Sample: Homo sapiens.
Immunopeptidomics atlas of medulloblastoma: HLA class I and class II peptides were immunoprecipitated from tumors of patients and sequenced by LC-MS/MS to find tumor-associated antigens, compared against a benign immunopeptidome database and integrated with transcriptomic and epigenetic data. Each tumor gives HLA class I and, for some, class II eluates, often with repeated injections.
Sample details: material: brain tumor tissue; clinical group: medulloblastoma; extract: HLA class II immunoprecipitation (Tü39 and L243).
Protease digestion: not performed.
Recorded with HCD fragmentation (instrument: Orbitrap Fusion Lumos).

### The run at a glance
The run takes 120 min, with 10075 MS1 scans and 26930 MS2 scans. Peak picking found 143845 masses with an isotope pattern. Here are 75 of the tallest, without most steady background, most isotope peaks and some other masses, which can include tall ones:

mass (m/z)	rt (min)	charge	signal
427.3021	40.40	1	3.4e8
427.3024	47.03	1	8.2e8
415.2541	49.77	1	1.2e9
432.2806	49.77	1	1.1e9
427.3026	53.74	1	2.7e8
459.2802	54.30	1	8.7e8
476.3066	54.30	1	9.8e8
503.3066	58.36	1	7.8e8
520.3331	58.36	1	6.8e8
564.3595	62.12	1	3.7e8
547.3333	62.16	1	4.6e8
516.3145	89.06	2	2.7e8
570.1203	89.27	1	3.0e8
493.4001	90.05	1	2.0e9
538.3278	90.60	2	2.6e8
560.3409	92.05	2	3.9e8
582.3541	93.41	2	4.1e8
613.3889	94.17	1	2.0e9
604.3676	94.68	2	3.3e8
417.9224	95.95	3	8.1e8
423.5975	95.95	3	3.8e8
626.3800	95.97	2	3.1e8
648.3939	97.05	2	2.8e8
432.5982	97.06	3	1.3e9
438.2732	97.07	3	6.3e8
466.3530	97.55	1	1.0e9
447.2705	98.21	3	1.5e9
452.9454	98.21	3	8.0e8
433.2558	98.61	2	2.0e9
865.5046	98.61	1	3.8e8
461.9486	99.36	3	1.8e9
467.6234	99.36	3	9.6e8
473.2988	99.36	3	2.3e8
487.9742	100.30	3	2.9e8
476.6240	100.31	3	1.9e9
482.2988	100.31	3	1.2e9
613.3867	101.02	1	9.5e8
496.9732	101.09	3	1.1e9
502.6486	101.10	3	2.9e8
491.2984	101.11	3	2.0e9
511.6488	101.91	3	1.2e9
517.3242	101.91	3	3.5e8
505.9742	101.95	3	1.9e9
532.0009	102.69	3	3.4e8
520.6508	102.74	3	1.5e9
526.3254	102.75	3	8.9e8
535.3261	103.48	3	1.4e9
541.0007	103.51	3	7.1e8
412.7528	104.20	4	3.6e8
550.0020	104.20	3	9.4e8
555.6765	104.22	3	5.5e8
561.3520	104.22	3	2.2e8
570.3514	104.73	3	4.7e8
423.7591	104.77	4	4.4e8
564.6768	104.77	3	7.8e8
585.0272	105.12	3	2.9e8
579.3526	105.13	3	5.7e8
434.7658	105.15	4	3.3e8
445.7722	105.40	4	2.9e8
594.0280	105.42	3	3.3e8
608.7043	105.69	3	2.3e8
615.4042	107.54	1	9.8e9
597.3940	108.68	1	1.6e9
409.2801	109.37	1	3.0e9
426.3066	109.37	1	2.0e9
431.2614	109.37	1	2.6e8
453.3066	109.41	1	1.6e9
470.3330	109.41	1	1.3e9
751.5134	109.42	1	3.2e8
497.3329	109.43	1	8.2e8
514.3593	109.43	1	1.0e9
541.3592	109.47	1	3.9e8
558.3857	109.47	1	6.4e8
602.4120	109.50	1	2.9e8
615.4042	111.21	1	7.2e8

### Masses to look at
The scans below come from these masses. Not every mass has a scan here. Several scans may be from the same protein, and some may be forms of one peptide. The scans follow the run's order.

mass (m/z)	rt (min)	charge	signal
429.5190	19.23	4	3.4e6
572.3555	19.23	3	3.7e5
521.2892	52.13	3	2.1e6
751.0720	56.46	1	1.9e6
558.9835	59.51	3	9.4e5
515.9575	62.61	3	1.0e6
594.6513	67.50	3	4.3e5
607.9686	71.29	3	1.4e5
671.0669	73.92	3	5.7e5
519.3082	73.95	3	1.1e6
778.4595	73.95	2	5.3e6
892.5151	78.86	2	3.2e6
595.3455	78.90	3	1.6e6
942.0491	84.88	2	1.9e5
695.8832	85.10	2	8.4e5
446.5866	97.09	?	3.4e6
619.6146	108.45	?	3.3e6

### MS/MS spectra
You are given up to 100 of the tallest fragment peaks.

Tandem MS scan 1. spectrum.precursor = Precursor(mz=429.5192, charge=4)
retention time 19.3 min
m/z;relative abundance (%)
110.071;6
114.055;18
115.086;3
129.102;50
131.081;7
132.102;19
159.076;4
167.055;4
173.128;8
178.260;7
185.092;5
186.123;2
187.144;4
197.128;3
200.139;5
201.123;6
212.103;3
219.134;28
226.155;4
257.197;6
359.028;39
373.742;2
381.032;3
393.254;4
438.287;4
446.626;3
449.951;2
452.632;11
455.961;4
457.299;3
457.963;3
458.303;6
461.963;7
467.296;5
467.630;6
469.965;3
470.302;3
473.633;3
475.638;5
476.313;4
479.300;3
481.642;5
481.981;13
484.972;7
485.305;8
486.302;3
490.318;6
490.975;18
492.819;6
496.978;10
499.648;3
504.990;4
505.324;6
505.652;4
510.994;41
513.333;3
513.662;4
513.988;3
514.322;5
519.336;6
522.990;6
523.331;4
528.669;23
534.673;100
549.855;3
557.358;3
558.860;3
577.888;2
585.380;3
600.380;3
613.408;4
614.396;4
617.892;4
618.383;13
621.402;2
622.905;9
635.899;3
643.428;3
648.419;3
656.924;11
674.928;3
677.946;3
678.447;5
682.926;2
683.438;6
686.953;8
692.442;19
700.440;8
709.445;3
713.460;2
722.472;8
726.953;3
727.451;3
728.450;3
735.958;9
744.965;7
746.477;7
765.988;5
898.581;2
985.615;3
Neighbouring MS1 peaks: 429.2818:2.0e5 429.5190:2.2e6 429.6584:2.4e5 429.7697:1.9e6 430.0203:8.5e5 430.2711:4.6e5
Candidate: [Acetyl]-AASAKKKNKKGKTISL
Certainty: 99%
Other possibilities: none found
Interpreted peaks: {"y15(3+)": 534.673, "y14(3+)": 510.994, "y2": 219.134, "y1": 132.102, "b1": 114.055, "y6": 618.383, "y13(3+)": 481.981, "y11(2+)": 622.905, "y12(2+)": 686.953, "y13(2+)": 722.472, "y7": 746.477, "int AS-CO": 131.081, "y12(3+)": 458.303, "y2-H2O": 201.123, "int KK": 257.197, "b2": 185.092, "y14(2+)": 765.988, "y12-NH3(2+)": 678.447, "int AK": 200.139, "int AS": 159.076, "y11-NH3(2+)": 614.396, "y10(2+)": 558.860, "b14(3+)": 499.648, "y10-H2O(2+)": 549.855, "b7": 727.451, "y9-NH3(2+)": 486.302, "y12-H2O(2+)": 677.946, "y13-H2O(2+)": 713.460, "int KG": 186.123, "y7(2+)": 373.742}

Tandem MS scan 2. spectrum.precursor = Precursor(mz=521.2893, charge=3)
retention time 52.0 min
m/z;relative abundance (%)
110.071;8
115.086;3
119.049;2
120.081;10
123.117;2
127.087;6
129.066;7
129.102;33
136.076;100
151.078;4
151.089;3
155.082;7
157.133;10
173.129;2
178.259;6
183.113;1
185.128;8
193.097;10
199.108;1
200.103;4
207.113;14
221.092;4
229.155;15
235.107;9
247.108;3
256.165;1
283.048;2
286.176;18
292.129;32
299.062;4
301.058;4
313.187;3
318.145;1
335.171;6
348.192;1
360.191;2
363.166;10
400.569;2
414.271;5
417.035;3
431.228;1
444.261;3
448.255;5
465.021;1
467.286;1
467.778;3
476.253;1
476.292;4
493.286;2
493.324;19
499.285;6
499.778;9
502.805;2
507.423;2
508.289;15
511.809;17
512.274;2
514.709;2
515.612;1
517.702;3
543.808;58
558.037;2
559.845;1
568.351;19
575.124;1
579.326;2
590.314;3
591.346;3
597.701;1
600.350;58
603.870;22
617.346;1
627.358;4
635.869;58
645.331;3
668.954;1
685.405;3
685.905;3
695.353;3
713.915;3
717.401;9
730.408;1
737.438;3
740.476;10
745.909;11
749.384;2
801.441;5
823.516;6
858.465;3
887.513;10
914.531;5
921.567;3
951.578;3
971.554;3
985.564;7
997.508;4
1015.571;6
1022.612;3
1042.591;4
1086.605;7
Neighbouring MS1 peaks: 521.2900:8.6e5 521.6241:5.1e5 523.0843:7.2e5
Candidate: AGYALAQM[Oxidation]GRLKGPL
Certainty: 99%
Other possibilities: none found
Interpreted peaks: {"imm Y": 136.076, "y11(2+)": 600.350, "y12(2+)": 635.869, "y10(2+)": 543.808, "b3": 292.129, "y12-CH4SO(2+)": 603.870, "y11-CH4SO(2+)": 568.351, "y3": 286.176, "y10-CH4SO(2+)": 511.809, "y2": 229.155, "y9(2+)": 508.289, "int YA-CO": 207.113, "y14(2+)": 745.909, "y7": 740.476, "int GY-CO": 193.097, "b4": 363.166, "y8": 887.513, "int AL-CO": 157.133, "int YA": 235.107, "y9-NH3(2+)": 499.778, "y13(2+)": 717.401, "int AL": 185.128, "b2": 129.066, "int GP": 155.082, "y10": 1086.605, "y8-CH4SO": 823.516, "y9": 1015.571, "int GP-CO": 127.087, "a4": 335.171, "a5": 448.255, "y4": 414.271, "int GY": 221.092, "int AQ": 200.103, "y9-CH4SO(2+)": 476.292, "y12-NH3(2+)": 627.358, "y10-CH4SO": 1022.612, "y14-CH4SO(2+)": 713.915, "y13-CH4SO(2+) M+1": 685.905, "y9-CH4SO": 951.578, "y13-CH4SO(2+)": 685.405, "int LAQ": 313.187, "y8(2+)": 444.261, "int YAL": 348.192, "int ALA": 256.165, "p-NH3(3+)": 515.612, "b5": 476.253}

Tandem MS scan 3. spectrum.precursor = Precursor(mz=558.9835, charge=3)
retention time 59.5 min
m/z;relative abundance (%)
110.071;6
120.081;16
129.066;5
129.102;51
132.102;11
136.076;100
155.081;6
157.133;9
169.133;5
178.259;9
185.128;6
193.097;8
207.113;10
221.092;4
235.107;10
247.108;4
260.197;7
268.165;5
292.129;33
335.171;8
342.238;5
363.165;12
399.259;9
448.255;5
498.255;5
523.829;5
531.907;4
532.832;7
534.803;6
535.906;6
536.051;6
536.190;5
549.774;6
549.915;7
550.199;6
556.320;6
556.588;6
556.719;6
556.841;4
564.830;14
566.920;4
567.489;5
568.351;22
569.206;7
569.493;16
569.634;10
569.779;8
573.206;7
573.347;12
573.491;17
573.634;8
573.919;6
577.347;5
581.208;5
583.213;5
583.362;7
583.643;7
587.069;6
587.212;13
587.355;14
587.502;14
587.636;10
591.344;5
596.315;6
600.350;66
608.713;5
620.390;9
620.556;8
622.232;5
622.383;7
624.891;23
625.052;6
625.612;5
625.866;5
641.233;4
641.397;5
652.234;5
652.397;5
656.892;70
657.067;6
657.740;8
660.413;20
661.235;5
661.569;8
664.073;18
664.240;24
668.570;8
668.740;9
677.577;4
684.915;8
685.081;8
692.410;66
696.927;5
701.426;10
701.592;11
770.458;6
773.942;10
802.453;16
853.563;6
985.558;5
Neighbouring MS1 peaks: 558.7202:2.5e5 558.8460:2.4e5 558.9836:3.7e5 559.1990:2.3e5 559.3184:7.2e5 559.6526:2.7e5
Against scan 2, the neutral mass is about 113.08 Da heavier. Recurring here: scan 2's b2, b3 and b4. Moved by the same mass, divided by the ion's charge: that scan's y2 to 342.238 (y3 here), y3 to 399.259 (y4 here), y7 to 853.563 (y8 here), y9(2+) to 564.830 (y10(2+) here), y10(2+) to 600.350 (y11(2+) here).
Candidate: AGYALAQM[Oxidation]GRLKGPLL
Certainty: 99%
Other possibilities: none found
Interpreted peaks: {"imm Y": 136.076, "y12(2+)": 656.892, "y13(2+)": 692.410, "y11(2+)": 600.350, "b3": 292.129, "y12-CH4SO(2+)": 624.891, "y11-CH4SO(2+)": 568.351, "y13-CH4SO(2+)": 660.413, "y15(2+)": 802.453, "y10(2+)": 564.830, "b4": 363.165, "y1": 132.102, "y14(2+)": 773.942, "y4": 399.259, "a4": 335.171, "y10-CH4SO(2+)": 532.832, "y8": 853.563, "y10-NH3(2+)": 556.320, "y15-CH4SO(2+)": 770.458, "y3": 342.238, "b2": 129.066, "int GPL": 268.165}

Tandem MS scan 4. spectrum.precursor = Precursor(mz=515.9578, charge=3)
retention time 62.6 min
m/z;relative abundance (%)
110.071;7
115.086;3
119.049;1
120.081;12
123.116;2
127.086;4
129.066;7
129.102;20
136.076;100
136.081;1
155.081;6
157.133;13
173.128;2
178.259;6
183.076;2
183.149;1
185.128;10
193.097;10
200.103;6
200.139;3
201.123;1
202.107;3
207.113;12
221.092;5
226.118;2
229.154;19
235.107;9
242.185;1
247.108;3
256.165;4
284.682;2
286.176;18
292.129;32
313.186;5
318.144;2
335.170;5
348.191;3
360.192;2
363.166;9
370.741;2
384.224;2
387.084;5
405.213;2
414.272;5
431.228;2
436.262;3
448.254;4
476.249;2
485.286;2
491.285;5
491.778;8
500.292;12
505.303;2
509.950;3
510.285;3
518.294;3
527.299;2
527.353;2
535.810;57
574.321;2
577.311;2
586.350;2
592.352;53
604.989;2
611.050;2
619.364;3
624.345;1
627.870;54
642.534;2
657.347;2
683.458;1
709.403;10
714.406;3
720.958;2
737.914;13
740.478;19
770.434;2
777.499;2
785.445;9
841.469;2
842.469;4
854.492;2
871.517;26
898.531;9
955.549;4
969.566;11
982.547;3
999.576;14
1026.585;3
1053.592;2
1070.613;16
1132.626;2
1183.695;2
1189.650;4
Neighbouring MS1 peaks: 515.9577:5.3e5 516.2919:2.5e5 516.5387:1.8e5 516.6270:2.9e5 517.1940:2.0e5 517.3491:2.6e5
Relative to scan 2, this peptide measures about 15.99 Da lighter. Shared peaks include that scan's b2, b3, b4, b5, y2, y3, y4 and y7. Moved by the same mass, divided by the ion's charge: scan 2's y8 to 871.517, y8(2+) to 436.262, y9 to 999.576, y9(2+) to 500.292, y10 to 1070.613.
Candidate: AGYALAQMGRLKGPL
Certainty: 99%
Other possibilities: none found
Interpreted peaks: {"imm Y": 136.076, "y10(2+)": 535.810, "y12(2+)": 627.870, "y11(2+)": 592.352, "b3": 292.129, "y8": 871.517, "y7": 740.478, "y2": 229.154, "y3": 286.176, "y10": 1070.613, "y9": 999.576, "y14(2+)": 737.914, "int AL-CO": 157.133, "y9(2+)": 500.292, "int YA-CO": 207.113, "y13(2+)": 709.403, "int GY-CO": 193.097, "int AL": 185.128, "b4": 363.166, "int YA": 235.107, "y9-NH3(2+)": 491.778, "b2": 129.066, "int AQ": 200.103, "int GP": 155.081, "a4": 335.170, "y4": 414.272, "int LAQ": 313.186, "int GY": 221.092, "a5": 448.254, "int ALA": 256.165, "int GP-CO": 127.086, "p-NH3(3+)": 510.285, "y9-NH3": 982.547, "y8(2+)": 436.262, "p-H2O(3+)": 509.950, "int YAL": 348.191, "int ALAQ": 384.224, "y10-NH3": 1053.592, "b5": 476.249, "int GYAL": 405.213, "y11": 1183.695, "y10-NH3(2+)": 527.299, "y5": 527.353, "y8-NH3": 854.492, "y7(2+)": 370.741, "int LK": 242.185, "y6": 683.458}

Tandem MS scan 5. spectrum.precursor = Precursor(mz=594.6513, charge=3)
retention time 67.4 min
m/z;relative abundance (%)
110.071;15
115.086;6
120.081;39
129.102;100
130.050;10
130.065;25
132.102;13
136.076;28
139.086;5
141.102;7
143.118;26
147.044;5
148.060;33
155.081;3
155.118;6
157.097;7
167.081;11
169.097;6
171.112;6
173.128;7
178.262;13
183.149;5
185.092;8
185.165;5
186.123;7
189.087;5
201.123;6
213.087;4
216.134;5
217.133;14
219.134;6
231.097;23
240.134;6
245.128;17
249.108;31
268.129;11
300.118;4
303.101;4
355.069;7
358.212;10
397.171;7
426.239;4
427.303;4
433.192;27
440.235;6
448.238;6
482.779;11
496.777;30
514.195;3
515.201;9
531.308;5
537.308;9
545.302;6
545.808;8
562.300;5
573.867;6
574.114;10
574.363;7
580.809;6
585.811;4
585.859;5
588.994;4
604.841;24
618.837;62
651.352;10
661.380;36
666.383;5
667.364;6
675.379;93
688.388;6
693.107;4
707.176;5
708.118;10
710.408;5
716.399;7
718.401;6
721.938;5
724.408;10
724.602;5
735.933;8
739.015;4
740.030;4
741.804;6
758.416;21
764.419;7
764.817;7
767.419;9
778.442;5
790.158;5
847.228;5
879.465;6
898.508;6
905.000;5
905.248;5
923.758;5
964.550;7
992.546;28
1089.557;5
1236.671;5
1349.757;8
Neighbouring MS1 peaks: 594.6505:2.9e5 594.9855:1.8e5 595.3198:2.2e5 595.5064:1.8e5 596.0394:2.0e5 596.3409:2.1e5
Candidate: FRKFHYLPFLPSTE
Certainty: 99%
Other possibilities: none found
Interpreted peaks: {"b10(2+)": 675.379, "b9(2+)": 618.837, "imm F": 120.081, "y1": 148.060, "y2": 249.108, "b7(2+)": 496.777, "b7": 992.546, "imm Y": 136.076, "y4": 433.192, "y2-H2O": 231.097, "b12-H2O(2+)": 758.416, "int PF": 245.128, "imm H": 110.071, "int PF-CO": 217.133, "int PS-H2O": 167.081, "int LPF": 358.212, "y1-H2O": 130.050, "b12(2+)": 767.419, "b10": 1349.757, "int PS": 185.092, "b8(2+) M+1": 545.808, "b5": 716.399, "int PS-CO": 157.097, "a7": 964.550, "b8(2+)": 545.302, "b6(2+)": 440.235, "b6": 879.465, "int ST": 189.087, "b9": 1236.671}

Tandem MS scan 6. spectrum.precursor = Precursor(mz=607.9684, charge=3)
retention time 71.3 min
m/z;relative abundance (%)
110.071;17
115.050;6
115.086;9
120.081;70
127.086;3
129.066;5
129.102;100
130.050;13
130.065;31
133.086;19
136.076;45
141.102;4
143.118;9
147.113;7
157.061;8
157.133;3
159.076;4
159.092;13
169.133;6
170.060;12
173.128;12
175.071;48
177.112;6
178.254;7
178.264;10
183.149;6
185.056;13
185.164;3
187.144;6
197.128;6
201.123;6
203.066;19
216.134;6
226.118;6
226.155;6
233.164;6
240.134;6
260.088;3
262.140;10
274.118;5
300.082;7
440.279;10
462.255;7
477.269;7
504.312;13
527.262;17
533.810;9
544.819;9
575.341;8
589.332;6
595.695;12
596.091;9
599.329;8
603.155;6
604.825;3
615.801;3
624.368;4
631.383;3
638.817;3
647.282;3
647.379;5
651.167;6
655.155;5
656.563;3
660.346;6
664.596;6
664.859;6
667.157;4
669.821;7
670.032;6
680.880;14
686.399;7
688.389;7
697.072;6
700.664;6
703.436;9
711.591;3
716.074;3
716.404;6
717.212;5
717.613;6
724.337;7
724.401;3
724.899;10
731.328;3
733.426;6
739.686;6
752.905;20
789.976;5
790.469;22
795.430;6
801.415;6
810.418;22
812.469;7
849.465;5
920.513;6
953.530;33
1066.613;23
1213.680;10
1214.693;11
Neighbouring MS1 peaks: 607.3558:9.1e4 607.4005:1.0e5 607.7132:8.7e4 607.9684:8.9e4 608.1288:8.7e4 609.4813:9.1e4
Candidate: DSDGSFFLYSKLTVDK
Certainty: 99%
Other possibilities: none found
Interpreted peaks: {"y1-H2O": 129.102, "imm F": 120.081, "a2": 175.071, "imm Y": 136.076, "y8": 953.530, "y9": 1066.613, "y7": 790.469, "y14(2+)": 810.418, "y13(2+)": 752.905, "b2": 203.066, "y11(2+)": 680.880, "b2-H2O": 185.056, "y10 M+1": 1214.693, "y10": 1213.680, "y2": 262.140, "y6": 703.436, "y9(2+)": 533.810, "y5": 575.341, "y1": 147.113, "y4": 462.255, "b3-H2O": 300.082, "y8(2+)": 477.269, "y14-H2O(2+)": 801.415, "int SDG": 260.088, "y12(2+)": 724.401}

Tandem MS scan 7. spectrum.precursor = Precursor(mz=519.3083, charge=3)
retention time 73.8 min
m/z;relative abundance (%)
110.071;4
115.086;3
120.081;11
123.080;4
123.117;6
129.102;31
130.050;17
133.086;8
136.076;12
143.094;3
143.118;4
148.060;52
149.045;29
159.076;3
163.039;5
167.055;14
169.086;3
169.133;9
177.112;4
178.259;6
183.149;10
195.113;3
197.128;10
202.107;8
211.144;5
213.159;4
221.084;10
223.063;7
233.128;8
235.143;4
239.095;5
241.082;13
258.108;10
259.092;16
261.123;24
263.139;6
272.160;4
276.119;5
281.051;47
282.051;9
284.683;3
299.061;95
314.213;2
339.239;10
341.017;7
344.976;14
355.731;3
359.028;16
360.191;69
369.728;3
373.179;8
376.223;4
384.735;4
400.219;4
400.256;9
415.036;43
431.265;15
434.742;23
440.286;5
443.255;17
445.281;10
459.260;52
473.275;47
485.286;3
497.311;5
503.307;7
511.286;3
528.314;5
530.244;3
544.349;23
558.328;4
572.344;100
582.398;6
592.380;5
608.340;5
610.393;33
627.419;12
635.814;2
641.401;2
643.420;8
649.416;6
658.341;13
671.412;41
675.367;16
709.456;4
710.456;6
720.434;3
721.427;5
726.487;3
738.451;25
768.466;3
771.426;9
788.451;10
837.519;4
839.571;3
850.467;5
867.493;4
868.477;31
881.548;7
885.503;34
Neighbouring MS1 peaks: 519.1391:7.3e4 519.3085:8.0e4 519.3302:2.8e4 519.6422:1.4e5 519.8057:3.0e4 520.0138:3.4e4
Candidate: VPYVIVPLKTGLQE
Certainty: 99%
Other possibilities: none found
Interpreted peaks: {"b5": 572.344, "b3": 360.191, "b4": 459.260, "y1": 148.060, "int PYVI": 473.275, "b6": 671.412, "y8": 885.503, "int PLKTGL": 610.393, "y8-NH3": 868.477, "int PY": 261.123, "y8-NH3(2+)": 434.742, "a5": 544.349, "y1-H2O": 130.050, "y8(2+)": 443.255, "y6": 675.367, "y2-NH3": 259.092, "a4": 431.265, "y6-NH3": 658.341, "imm Y": 136.076, "int PL-CO": 183.149, "int PLK": 339.239, "b2": 197.128, "y2-H2O": 258.108, "y7": 788.451, "y7-NH3": 771.426, "int LKTG": 400.256, "a2": 169.133, "a6": 643.420, "int PY-CO": 233.128, "b8": 881.548, "int YV": 263.139, "int PLKTG": 497.311, "int PL": 211.144, "int PLKT": 440.286, "y2": 276.119, "y8-H2O": 867.493, "int YV-CO": 235.143, "int TGL": 272.160, "int VI": 213.159, "int YVI": 376.223, "int TGLQ": 400.219, "int TG": 159.076, "b7": 768.466, "y5-NH3": 530.244}

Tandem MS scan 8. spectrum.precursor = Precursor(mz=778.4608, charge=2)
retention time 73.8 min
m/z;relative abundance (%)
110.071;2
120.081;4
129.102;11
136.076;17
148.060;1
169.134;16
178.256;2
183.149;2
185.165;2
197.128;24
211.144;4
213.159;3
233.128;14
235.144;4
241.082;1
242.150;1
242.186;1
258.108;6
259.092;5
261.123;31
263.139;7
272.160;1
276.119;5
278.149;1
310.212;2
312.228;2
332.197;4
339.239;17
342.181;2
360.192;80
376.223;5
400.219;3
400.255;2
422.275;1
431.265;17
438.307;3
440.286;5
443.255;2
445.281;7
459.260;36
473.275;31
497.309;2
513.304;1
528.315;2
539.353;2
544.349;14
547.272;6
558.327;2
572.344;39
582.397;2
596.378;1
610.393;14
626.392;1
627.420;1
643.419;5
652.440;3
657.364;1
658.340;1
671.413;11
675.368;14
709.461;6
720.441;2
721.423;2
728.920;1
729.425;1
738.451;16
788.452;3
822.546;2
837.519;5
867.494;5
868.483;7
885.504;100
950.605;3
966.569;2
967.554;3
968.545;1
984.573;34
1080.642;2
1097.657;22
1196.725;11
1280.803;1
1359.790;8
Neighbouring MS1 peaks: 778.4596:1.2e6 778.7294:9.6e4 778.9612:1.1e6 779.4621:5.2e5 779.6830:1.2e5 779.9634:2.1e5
The same neutral mass as scan 7, at another charge and at about the same time. The peaks in common include scan 7's b5, b6, y1, y2, y6, y7, y8 and y8(2+).
Candidate: VPYVIVPLKTGLQE
Certainty: 99%
Other possibilities: none found
Interpreted peaks: {"y8": 885.504, "b3": 360.192, "b5": 572.344, "b4": 459.260, "y9": 984.573, "int PY": 261.123, "int PYVI": 473.275, "b2": 197.128, "y10": 1097.657, "a4": 431.265, "imm Y": 136.076, "int PLK": 339.239, "a2": 169.134, "a5": 544.349, "int PLKTGL": 610.393, "y6": 675.368, "int PY-CO": 233.128, "b6": 671.413, "y11": 1196.725, "y12": 1359.790, "y8-NH3": 868.483, "int YV": 263.139, "y2-H2O": 258.108, "y5": 547.272, "y8-H2O": 867.494, "int PLKT": 440.286, "a6": 643.419, "int YVI": 376.223, "y2": 276.119, "y2-NH3": 259.092, "int YV-CO": 235.144, "int PL": 211.144, "a3": 332.197, "int VI": 213.159, "y7": 788.452, "int VPLK": 438.307, "int TGLQ": 400.219, "y9-NH3": 967.554, "int PLKTG": 497.309, "y8(2+)": 443.255, "int VI-CO": 185.165, "int PL-CO": 183.149, "int VIV": 312.228, "int IVP": 310.212, "b3-H2O": 342.181, "int LKTG": 400.255, "y9-H2O": 966.569, "int LQ": 242.150, "y1": 148.060, "y6-NH3": 658.340, "b12": 1280.803, "int LK": 242.186, "y13(2+) M+1": 729.425, "int TGL": 272.160, "y13(2+)": 728.920}

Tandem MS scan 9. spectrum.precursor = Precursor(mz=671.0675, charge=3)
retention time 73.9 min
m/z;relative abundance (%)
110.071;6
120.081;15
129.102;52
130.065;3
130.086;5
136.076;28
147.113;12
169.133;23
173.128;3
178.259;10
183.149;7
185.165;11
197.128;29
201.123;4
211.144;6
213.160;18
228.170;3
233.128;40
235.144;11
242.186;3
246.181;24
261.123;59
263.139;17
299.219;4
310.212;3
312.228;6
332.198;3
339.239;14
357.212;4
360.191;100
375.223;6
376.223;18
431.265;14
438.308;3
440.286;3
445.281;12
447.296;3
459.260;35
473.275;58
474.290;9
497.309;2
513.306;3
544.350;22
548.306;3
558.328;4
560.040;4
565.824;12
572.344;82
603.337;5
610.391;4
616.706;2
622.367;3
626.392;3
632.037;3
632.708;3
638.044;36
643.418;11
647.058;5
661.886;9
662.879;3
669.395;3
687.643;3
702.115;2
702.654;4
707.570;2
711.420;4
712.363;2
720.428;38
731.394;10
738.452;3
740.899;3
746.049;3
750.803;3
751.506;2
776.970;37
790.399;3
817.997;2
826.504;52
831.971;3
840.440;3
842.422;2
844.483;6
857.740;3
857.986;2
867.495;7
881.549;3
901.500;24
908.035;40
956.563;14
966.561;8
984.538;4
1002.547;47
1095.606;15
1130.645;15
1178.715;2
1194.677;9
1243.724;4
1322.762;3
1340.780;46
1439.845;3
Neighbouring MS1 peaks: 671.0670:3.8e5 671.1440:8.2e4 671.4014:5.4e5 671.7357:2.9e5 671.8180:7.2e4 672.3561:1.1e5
Relative to scan 8, this peptide measures about 455.27 Da heavier. Recurring here: scan 8's b2, b3, b4 and b5. Shifted by that mass: that scan's y1 to 603.337 (y5 here), y2 to 731.394 (y6 here), y5 to 1002.547 (y9 here), y6 to 1130.645 (y10 here), y7 to 1243.724 (y11 here).
Candidate: VPYVIVPLKTGLQEVEVK
Certainty: 99%
Other possibilities: none found
Interpreted peaks: {"b3": 360.191, "b5": 572.344, "int PY": 261.123, "int PYVI": 473.275, "y15(2+)": 826.504, "y1-H2O": 129.102, "y9": 1002.547, "y12": 1340.780, "y16(2+)": 908.035, "int PY-CO": 233.128, "y13(2+)": 720.428, "y14(2+)": 776.970, "y17(3+)": 638.044, "b4": 459.260, "b2": 197.128, "imm Y": 136.076, "y2": 246.181, "y8": 901.500, "a2": 169.133, "a5": 544.350, "int VI": 213.160, "int YVI": 376.223, "int YV": 263.139, "y10": 1130.645, "y17(2+)": 956.563, "int PLK": 339.239, "a4": 431.265, "y1": 147.113, "y10(2+)": 565.824, "int VI-CO": 185.165, "int YV-CO": 235.144, "y6": 731.394, "y12-H2O(2+)": 661.886, "y4": 474.290, "int PL-CO": 183.149, "y3": 375.223, "int PL": 211.144, "int VIV": 312.228, "y7": 844.483, "y5": 603.337, "y1-NH3": 130.086, "y11": 1243.724, "y9-H2O": 984.538, "int PLKTGL": 610.391, "y13-H2O(2+)": 711.420, "y3-H2O": 357.212, "y13": 1439.845, "y11(2+)": 622.367, "int PYVIVP": 669.395, "b8": 881.549, "a3": 332.198, "int LK": 242.186, "y12-H2O": 1322.762, "int PLKT": 440.286, "int IVP": 310.212, "y2-H2O": 228.170, "int VPLK": 438.308, "int PLKTG": 497.309, "y15-NH3(2+)": 817.997}

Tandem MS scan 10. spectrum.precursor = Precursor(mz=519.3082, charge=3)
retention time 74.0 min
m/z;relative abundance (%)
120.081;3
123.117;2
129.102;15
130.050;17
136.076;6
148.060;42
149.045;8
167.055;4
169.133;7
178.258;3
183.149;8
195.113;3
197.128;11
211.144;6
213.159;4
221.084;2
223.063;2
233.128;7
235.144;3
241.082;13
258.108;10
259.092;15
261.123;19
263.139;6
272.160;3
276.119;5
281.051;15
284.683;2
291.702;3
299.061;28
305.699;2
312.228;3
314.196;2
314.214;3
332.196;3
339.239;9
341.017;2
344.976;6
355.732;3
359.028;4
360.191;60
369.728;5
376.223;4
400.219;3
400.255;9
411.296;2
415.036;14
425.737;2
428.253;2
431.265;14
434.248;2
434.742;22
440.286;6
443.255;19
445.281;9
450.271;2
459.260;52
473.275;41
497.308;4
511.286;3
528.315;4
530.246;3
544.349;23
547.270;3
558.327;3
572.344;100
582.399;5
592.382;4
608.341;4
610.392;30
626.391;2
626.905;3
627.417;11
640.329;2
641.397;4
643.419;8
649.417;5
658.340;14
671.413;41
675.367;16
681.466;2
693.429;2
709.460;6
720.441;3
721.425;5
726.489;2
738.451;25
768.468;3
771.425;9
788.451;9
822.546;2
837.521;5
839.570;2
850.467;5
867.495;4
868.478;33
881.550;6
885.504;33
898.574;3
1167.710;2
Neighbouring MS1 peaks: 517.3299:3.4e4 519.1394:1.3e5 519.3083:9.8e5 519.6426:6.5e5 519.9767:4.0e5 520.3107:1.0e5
Same precursor as scan 7 and at about the same time. Recurring here: scan 7's b7, b8, y1, y2, y6, y7, y8 and y8(2+).
Candidate: VPYVIVPLKTGLQE
Certainty: 99%
Other possibilities: none found
Interpreted peaks: {"b5": 572.344, "b3": 360.191, "b4": 459.260, "y1": 148.060, "b6": 671.413, "int PYVI": 473.275, "y8": 885.504, "y8-NH3": 868.478, "int PLKTGL": 610.392, "a5": 544.349, "y8-NH3(2+)": 434.742, "int PY": 261.123, "y8(2+)": 443.255, "y1-H2O": 130.050, "y6": 675.367, "y2-NH3": 259.092, "a4": 431.265, "y6-NH3": 658.340, "b2": 197.128, "y2-H2O": 258.108, "y7-NH3": 771.425, "y7": 788.451, "int PLK": 339.239, "int LKTG": 400.255, "a6": 643.419, "int PL-CO": 183.149, "a2": 169.133, "int PY-CO": 233.128, "imm Y": 136.076, "int YV": 263.139, "b8": 881.550, "int PLKT": 440.286, "int PL": 211.144, "y2": 276.119, "int PLKTG": 497.308, "y8-H2O": 867.495, "int YVI": 376.223, "int VI": 213.159, "int TGLQ": 400.219, "y5-NH3": 530.246, "y5": 547.270, "a3": 332.196, "int TGL": 272.160, "int YV-CO": 235.144, "int VIV": 312.228, "b7": 768.468, "b11": 1167.710, "y8-H2O(2+)": 434.248}

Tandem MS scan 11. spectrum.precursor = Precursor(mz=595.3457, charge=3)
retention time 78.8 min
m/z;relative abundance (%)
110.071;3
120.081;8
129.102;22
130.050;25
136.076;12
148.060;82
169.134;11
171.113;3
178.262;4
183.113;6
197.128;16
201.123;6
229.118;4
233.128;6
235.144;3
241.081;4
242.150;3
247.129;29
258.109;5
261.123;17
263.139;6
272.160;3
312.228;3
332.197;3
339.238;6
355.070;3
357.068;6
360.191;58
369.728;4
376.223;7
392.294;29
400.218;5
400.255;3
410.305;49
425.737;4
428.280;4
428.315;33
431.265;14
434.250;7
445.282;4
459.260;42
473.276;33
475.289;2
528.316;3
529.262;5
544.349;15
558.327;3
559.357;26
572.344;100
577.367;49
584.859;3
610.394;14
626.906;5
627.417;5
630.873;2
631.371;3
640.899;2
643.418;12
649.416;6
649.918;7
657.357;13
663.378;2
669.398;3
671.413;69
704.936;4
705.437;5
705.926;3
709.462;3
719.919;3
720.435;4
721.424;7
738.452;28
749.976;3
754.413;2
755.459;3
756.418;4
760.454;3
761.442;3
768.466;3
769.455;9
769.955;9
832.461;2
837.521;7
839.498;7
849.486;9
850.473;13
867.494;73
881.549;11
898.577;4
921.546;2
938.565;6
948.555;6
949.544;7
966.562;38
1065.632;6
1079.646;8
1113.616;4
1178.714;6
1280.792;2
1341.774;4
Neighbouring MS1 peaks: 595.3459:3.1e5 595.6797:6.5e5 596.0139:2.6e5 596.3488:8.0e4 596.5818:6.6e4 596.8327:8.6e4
Relative to scan 9, the neutral mass is about 227.17 Da lighter. Shared peaks include that scan's b2, b3, b4, b5 and b8. Shifted by that mass: scan 9's y3 to 148.060 (y1 here), y4 to 247.129 (y2 here), y12 to 1113.616 (y10 here).
Candidate: VPYVIVPLKTGLQEVE
Certainty: 99%
Other possibilities: none found
Interpreted peaks: {"b5": 572.344, "y1": 148.060, "b6": 671.413, "b3": 360.191, "b4": 459.260, "int PYVI": 473.276, "y2": 247.129, "y1-H2O": 130.050, "b2": 197.128, "a5": 544.349, "int PLKTGL": 610.394, "a4": 431.265, "a6": 643.418, "imm Y": 136.076, "b8": 881.549, "a2": 169.134, "b14(2+) M+1": 769.955, "b14(2+)": 769.455, "int YVI": 376.223, "int PLK": 339.238, "b13(2+) M+1": 705.437, "int TGLQ": 400.218, "b13(2+)": 704.936, "y2-H2O": 229.118, "y10": 1113.616, "b14-H2O(2+)": 760.454, "int VIV": 312.228, "a3": 332.197, "int PYVIVP": 669.398, "int TGL": 272.160, "b7": 768.466, "int LKTG": 400.255, "int YVIV": 475.289, "b12": 1280.792, "b12(2+)": 640.899}

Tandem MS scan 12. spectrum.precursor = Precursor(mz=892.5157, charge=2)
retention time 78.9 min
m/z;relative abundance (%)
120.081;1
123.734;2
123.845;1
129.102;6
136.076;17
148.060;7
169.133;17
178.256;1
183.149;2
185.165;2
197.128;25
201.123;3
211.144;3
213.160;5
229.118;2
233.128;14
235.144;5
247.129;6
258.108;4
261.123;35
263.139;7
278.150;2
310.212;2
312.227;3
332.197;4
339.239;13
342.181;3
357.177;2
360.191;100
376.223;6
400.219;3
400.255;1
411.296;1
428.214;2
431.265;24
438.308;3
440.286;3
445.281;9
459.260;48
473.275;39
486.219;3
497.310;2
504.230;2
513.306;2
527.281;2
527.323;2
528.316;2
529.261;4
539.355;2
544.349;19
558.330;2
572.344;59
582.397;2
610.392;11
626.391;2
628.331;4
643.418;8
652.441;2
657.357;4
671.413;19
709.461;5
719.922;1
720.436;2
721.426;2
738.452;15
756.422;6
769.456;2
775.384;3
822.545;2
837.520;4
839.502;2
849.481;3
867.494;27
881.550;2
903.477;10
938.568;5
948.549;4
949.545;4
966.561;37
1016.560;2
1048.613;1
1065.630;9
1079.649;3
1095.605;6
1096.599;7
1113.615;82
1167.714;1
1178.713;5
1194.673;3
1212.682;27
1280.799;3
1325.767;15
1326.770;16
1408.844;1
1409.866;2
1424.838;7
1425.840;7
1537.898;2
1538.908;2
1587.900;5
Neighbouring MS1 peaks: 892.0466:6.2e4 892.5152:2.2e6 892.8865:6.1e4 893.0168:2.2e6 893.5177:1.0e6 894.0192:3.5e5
The same neutral mass as scan 11, in a different charge state and at about the same time. Recurring here: scan 11's b5, b6, b8, b12, b14(2+), y1, y2 and y10.
Candidate: VPYVIVPLKTGLQEVE
Certainty: 99%
Other possibilities: none found
Interpreted peaks: {"b3": 360.191, "y10": 1113.615, "b5": 572.344, "b4": 459.260, "int PYVI": 473.275, "int PY": 261.123, "y11": 1212.682, "b2": 197.128, "a4": 431.265, "b6": 671.413, "a5": 544.349, "a2": 169.133, "imm Y": 136.076, "y12 M+1": 1326.770, "y12": 1325.767, "int PY-CO": 233.128, "int PLK": 339.239, "int PLKTGL": 610.392, "y8": 903.477, "a6": 643.418, "y10-H2O M+1": 1096.599, "int YV": 263.139, "y1": 148.060, "y13 M+1": 1425.840, "y13": 1424.838, "y2": 247.129, "y10-H2O": 1095.605, "int YVI": 376.223, "int VI": 213.160, "int YV-CO": 235.144, "y14": 1587.900, "a3": 332.197, "int QE": 258.108, "int PLKT": 440.286, "int VIV": 312.227, "y7": 775.384, "int TGLQ": 400.219, "b3-H2O": 342.181, "y4-H2O": 486.219, "int PL": 211.144, "y11-H2O": 1194.673, "int VPLK": 438.308, "b12": 1280.799, "y9": 1016.560, "y2-H2O": 229.118, "int PL-CO": 183.149, "b14 M+1": 1538.908, "int GLQE": 428.214, "int QEV": 357.177, "b8": 881.550, "b14(2+)": 769.456, "b14": 1537.898, "int VI-CO": 185.165, "int IVP": 310.212, "y4": 504.230, "int PLKTG": 497.310, "int LKTG": 400.255, "b11": 1167.714, "b13": 1408.844}

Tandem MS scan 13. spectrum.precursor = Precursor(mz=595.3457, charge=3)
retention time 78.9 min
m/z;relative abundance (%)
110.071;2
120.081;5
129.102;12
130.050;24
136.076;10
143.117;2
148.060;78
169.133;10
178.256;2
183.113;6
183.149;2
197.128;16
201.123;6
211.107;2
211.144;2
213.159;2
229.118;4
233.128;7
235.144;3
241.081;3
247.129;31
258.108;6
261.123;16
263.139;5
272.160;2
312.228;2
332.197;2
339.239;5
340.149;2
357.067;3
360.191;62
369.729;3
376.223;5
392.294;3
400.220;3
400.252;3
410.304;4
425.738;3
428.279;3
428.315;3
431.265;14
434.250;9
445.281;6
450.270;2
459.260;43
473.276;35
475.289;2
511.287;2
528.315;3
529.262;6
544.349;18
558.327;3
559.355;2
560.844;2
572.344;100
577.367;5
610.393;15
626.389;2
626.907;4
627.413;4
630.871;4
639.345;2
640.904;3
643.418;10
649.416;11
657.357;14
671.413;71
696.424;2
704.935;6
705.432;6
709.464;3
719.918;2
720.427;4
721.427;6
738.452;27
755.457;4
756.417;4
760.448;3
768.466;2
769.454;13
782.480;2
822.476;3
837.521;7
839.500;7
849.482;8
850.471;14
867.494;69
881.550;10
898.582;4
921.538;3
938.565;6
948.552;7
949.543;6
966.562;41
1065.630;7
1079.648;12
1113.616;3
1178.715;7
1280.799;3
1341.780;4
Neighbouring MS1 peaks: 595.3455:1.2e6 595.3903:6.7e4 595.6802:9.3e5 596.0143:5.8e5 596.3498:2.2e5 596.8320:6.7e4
Same precursor as scan 11 and at about the same time. Shared peaks include that scan's b8, b12, b12(2+), b13(2+), b14(2+), y1, y2 and y10.
Candidate: VPYVIVPLKTGLQEVE
Certainty: 99%
Other possibilities: none found
Interpreted peaks: {"b5": 572.344, "y1": 148.060, "b6": 671.413, "b3": 360.191, "b4": 459.260, "int PYVI": 473.276, "y2": 247.129, "y1-H2O": 130.050, "a5": 544.349, "int PY": 261.123, "b2": 197.128, "int PLKTGL": 610.393, "a4": 431.265, "b14(2+)": 769.454, "b8": 881.550, "a6": 643.418, "imm Y": 136.076, "a2": 169.133, "int PY-CO": 233.128, "int QE": 258.108, "b13(2+) M+1": 705.432, "b13(2+)": 704.935, "int PLK": 339.239, "int YVI": 376.223, "int YV": 263.139, "y2-H2O": 229.118, "b12": 1280.799, "b12(2+)": 640.904, "y10": 1113.616, "b14-H2O(2+)": 760.448, "int TGLQ": 400.220, "int YV-CO": 235.144, "a3": 332.197, "int VIV": 312.228, "int YVIV": 475.289, "int PL-CO": 183.149, "b7": 768.466, "int VI": 213.159, "b13-NH3(2+)": 696.424, "int TGL": 272.160, "int PL": 211.144}

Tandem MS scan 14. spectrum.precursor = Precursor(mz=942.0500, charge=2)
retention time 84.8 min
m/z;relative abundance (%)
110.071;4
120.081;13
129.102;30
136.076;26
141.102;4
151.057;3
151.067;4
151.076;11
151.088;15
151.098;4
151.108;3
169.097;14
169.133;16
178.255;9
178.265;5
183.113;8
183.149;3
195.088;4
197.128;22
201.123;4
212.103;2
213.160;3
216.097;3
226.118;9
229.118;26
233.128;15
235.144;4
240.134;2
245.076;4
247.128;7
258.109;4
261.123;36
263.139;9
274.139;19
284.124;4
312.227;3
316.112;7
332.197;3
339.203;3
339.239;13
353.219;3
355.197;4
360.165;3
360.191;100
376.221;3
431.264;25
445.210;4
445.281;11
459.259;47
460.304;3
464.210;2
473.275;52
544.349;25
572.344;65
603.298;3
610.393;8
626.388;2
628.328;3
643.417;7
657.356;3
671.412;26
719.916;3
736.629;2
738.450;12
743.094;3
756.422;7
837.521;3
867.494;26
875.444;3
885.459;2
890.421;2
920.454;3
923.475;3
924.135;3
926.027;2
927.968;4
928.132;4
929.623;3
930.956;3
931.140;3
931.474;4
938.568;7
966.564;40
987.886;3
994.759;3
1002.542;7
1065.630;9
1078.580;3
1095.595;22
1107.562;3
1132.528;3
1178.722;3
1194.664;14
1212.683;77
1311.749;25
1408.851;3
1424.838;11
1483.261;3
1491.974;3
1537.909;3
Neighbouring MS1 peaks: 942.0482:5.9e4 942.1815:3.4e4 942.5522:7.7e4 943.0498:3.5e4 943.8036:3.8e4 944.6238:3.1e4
Relative to scan 12, the neutral mass is about 99.07 Da heavier. Shared peaks include that scan's b2, b3, b4, b5, b6, b13 and b14. Moved by the same mass: scan 12's y1 to 247.128 (y2 here), y4 to 603.298 (y5 here), y8 to 1002.542 (y9 here), y10 to 1212.683 (y11 here), y11 to 1311.749 (y12 here).
Candidate: VPYVIVPLKTGLQEVEV
Certainty: 99%
Other possibilities: none found
Interpreted peaks: {"b3": 360.191, "y11": 1212.683, "b5": 572.344, "int PYVI": 473.275, "b4": 459.259, "int PY": 261.123, "y2-H2O": 229.118, "imm Y": 136.076, "b6": 671.412, "a5": 544.349, "y12": 1311.749, "a4": 431.264, "b2": 197.128, "a2": 169.133, "int PY-CO": 233.128, "y11-H2O": 1194.664, "int PLK": 339.239, "y13": 1424.838, "int YV": 263.139, "int PLKTGL": 610.393, "a6": 643.417, "y2": 247.128, "y9": 1002.542, "int YV-CO": 235.144, "int QE": 258.109, "int VI": 213.160, "a3": 332.197, "int VIV": 312.227, "int YVI": 376.221, "b14": 1537.909, "b13": 1408.851, "y5": 603.298}

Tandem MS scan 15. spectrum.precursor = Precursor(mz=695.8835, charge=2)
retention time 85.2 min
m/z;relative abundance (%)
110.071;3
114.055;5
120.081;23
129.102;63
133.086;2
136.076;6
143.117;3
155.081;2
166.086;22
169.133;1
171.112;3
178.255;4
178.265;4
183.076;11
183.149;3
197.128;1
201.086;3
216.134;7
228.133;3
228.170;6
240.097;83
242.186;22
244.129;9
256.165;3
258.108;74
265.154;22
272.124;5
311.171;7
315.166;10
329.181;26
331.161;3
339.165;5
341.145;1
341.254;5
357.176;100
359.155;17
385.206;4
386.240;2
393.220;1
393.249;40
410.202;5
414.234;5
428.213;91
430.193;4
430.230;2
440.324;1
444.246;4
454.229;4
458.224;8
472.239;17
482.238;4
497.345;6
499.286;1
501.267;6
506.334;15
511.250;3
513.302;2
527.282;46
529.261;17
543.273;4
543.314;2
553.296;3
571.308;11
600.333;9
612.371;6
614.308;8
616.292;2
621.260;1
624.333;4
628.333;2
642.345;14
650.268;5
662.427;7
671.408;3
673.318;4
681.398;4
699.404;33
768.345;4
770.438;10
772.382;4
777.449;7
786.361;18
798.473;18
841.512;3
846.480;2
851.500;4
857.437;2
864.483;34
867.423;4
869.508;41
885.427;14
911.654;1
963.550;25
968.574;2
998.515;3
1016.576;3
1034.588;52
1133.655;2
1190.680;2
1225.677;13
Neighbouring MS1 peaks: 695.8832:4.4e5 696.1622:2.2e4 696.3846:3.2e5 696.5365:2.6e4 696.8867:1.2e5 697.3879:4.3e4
Candidate: [Acetyl]-ASGVAVSDGVIKVF
Certainty: 99%
Other possibilities: none found
Interpreted peaks: {"b4": 357.176, "b5": 428.213, "b3-H2O": 240.097, "b3": 258.108, "y10": 1034.588, "b6": 527.282, "y3": 393.249, "y8": 864.483, "a4": 329.181, "y9": 963.550, "imm F": 120.081, "y1": 166.086, "int IK": 242.186, "y2": 265.154, "b9": 786.361, "int VSDG": 359.155, "y4": 506.334, "b10": 885.427, "b13": 1225.677, "b2-H2O": 183.076, "int SGVA": 315.166, "int SGV": 244.129, "b7": 614.308, "y6": 662.427, "y7": 777.449, "int KV": 228.170, "b5-H2O": 410.202, "b1": 114.055, "int VIK": 341.254, "int DGV": 272.124, "b4-H2O": 339.165, "b9-H2O": 768.345, "int DGVI": 385.206, "b10-H2O": 867.423, "int VA-CO": 143.117, "int GVA": 228.133, "b11": 998.515, "int VA": 171.112, "b2": 201.086, "y10-H2O": 1016.576, "y11": 1133.655, "a10": 857.437, "y12": 1190.680, "a6": 499.286, "int VIKV": 440.324}

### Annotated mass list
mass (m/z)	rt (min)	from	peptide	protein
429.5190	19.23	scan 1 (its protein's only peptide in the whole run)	[Acetyl]-AASAKKKNKKGKTISL	EIF4B (rests on one peptide)
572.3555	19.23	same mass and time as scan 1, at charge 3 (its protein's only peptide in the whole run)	[Acetyl]-AASAKKKNKKGKTISL	EIF4B (rests on one peptide)
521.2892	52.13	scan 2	AGYALAQM[Oxidation]GRLKGPL	C3
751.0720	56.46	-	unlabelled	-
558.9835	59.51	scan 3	AGYALAQM[Oxidation]GRLKGPLL	C3
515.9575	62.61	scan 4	AGYALAQMGRLKGPL	C3
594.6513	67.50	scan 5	FRKFHYLPFLPSTE	HLA-DRA
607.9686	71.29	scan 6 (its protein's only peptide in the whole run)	DSDGSFFLYSKLTVDK	Immunoglobulin gamma-1 heavy chain (P0DOX5) (or a close relative) (rests on one peptide)
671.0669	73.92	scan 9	VPYVIVPLKTGLQEVEVK	C3
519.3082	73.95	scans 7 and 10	VPYVIVPLKTGLQE	C3
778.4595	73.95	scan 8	VPYVIVPLKTGLQE	C3
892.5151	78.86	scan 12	VPYVIVPLKTGLQEVE	C3
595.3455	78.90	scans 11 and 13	VPYVIVPLKTGLQEVE	C3
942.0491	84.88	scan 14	VPYVIVPLKTGLQEVEV	C3
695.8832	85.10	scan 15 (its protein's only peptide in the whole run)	[Acetyl]-ASGVAVSDGVIKVF	CFL1 (rests on one peptide)
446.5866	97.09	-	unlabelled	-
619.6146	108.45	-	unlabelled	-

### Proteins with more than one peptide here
- Scans 2, 3, 4, 7, 8, 9, 10, 11, 12, 13 and 14: 6 peptides of Complement C3 (C3, P01024). These scans cover residues 896-913 and 1192-1207 of its 1663 residues.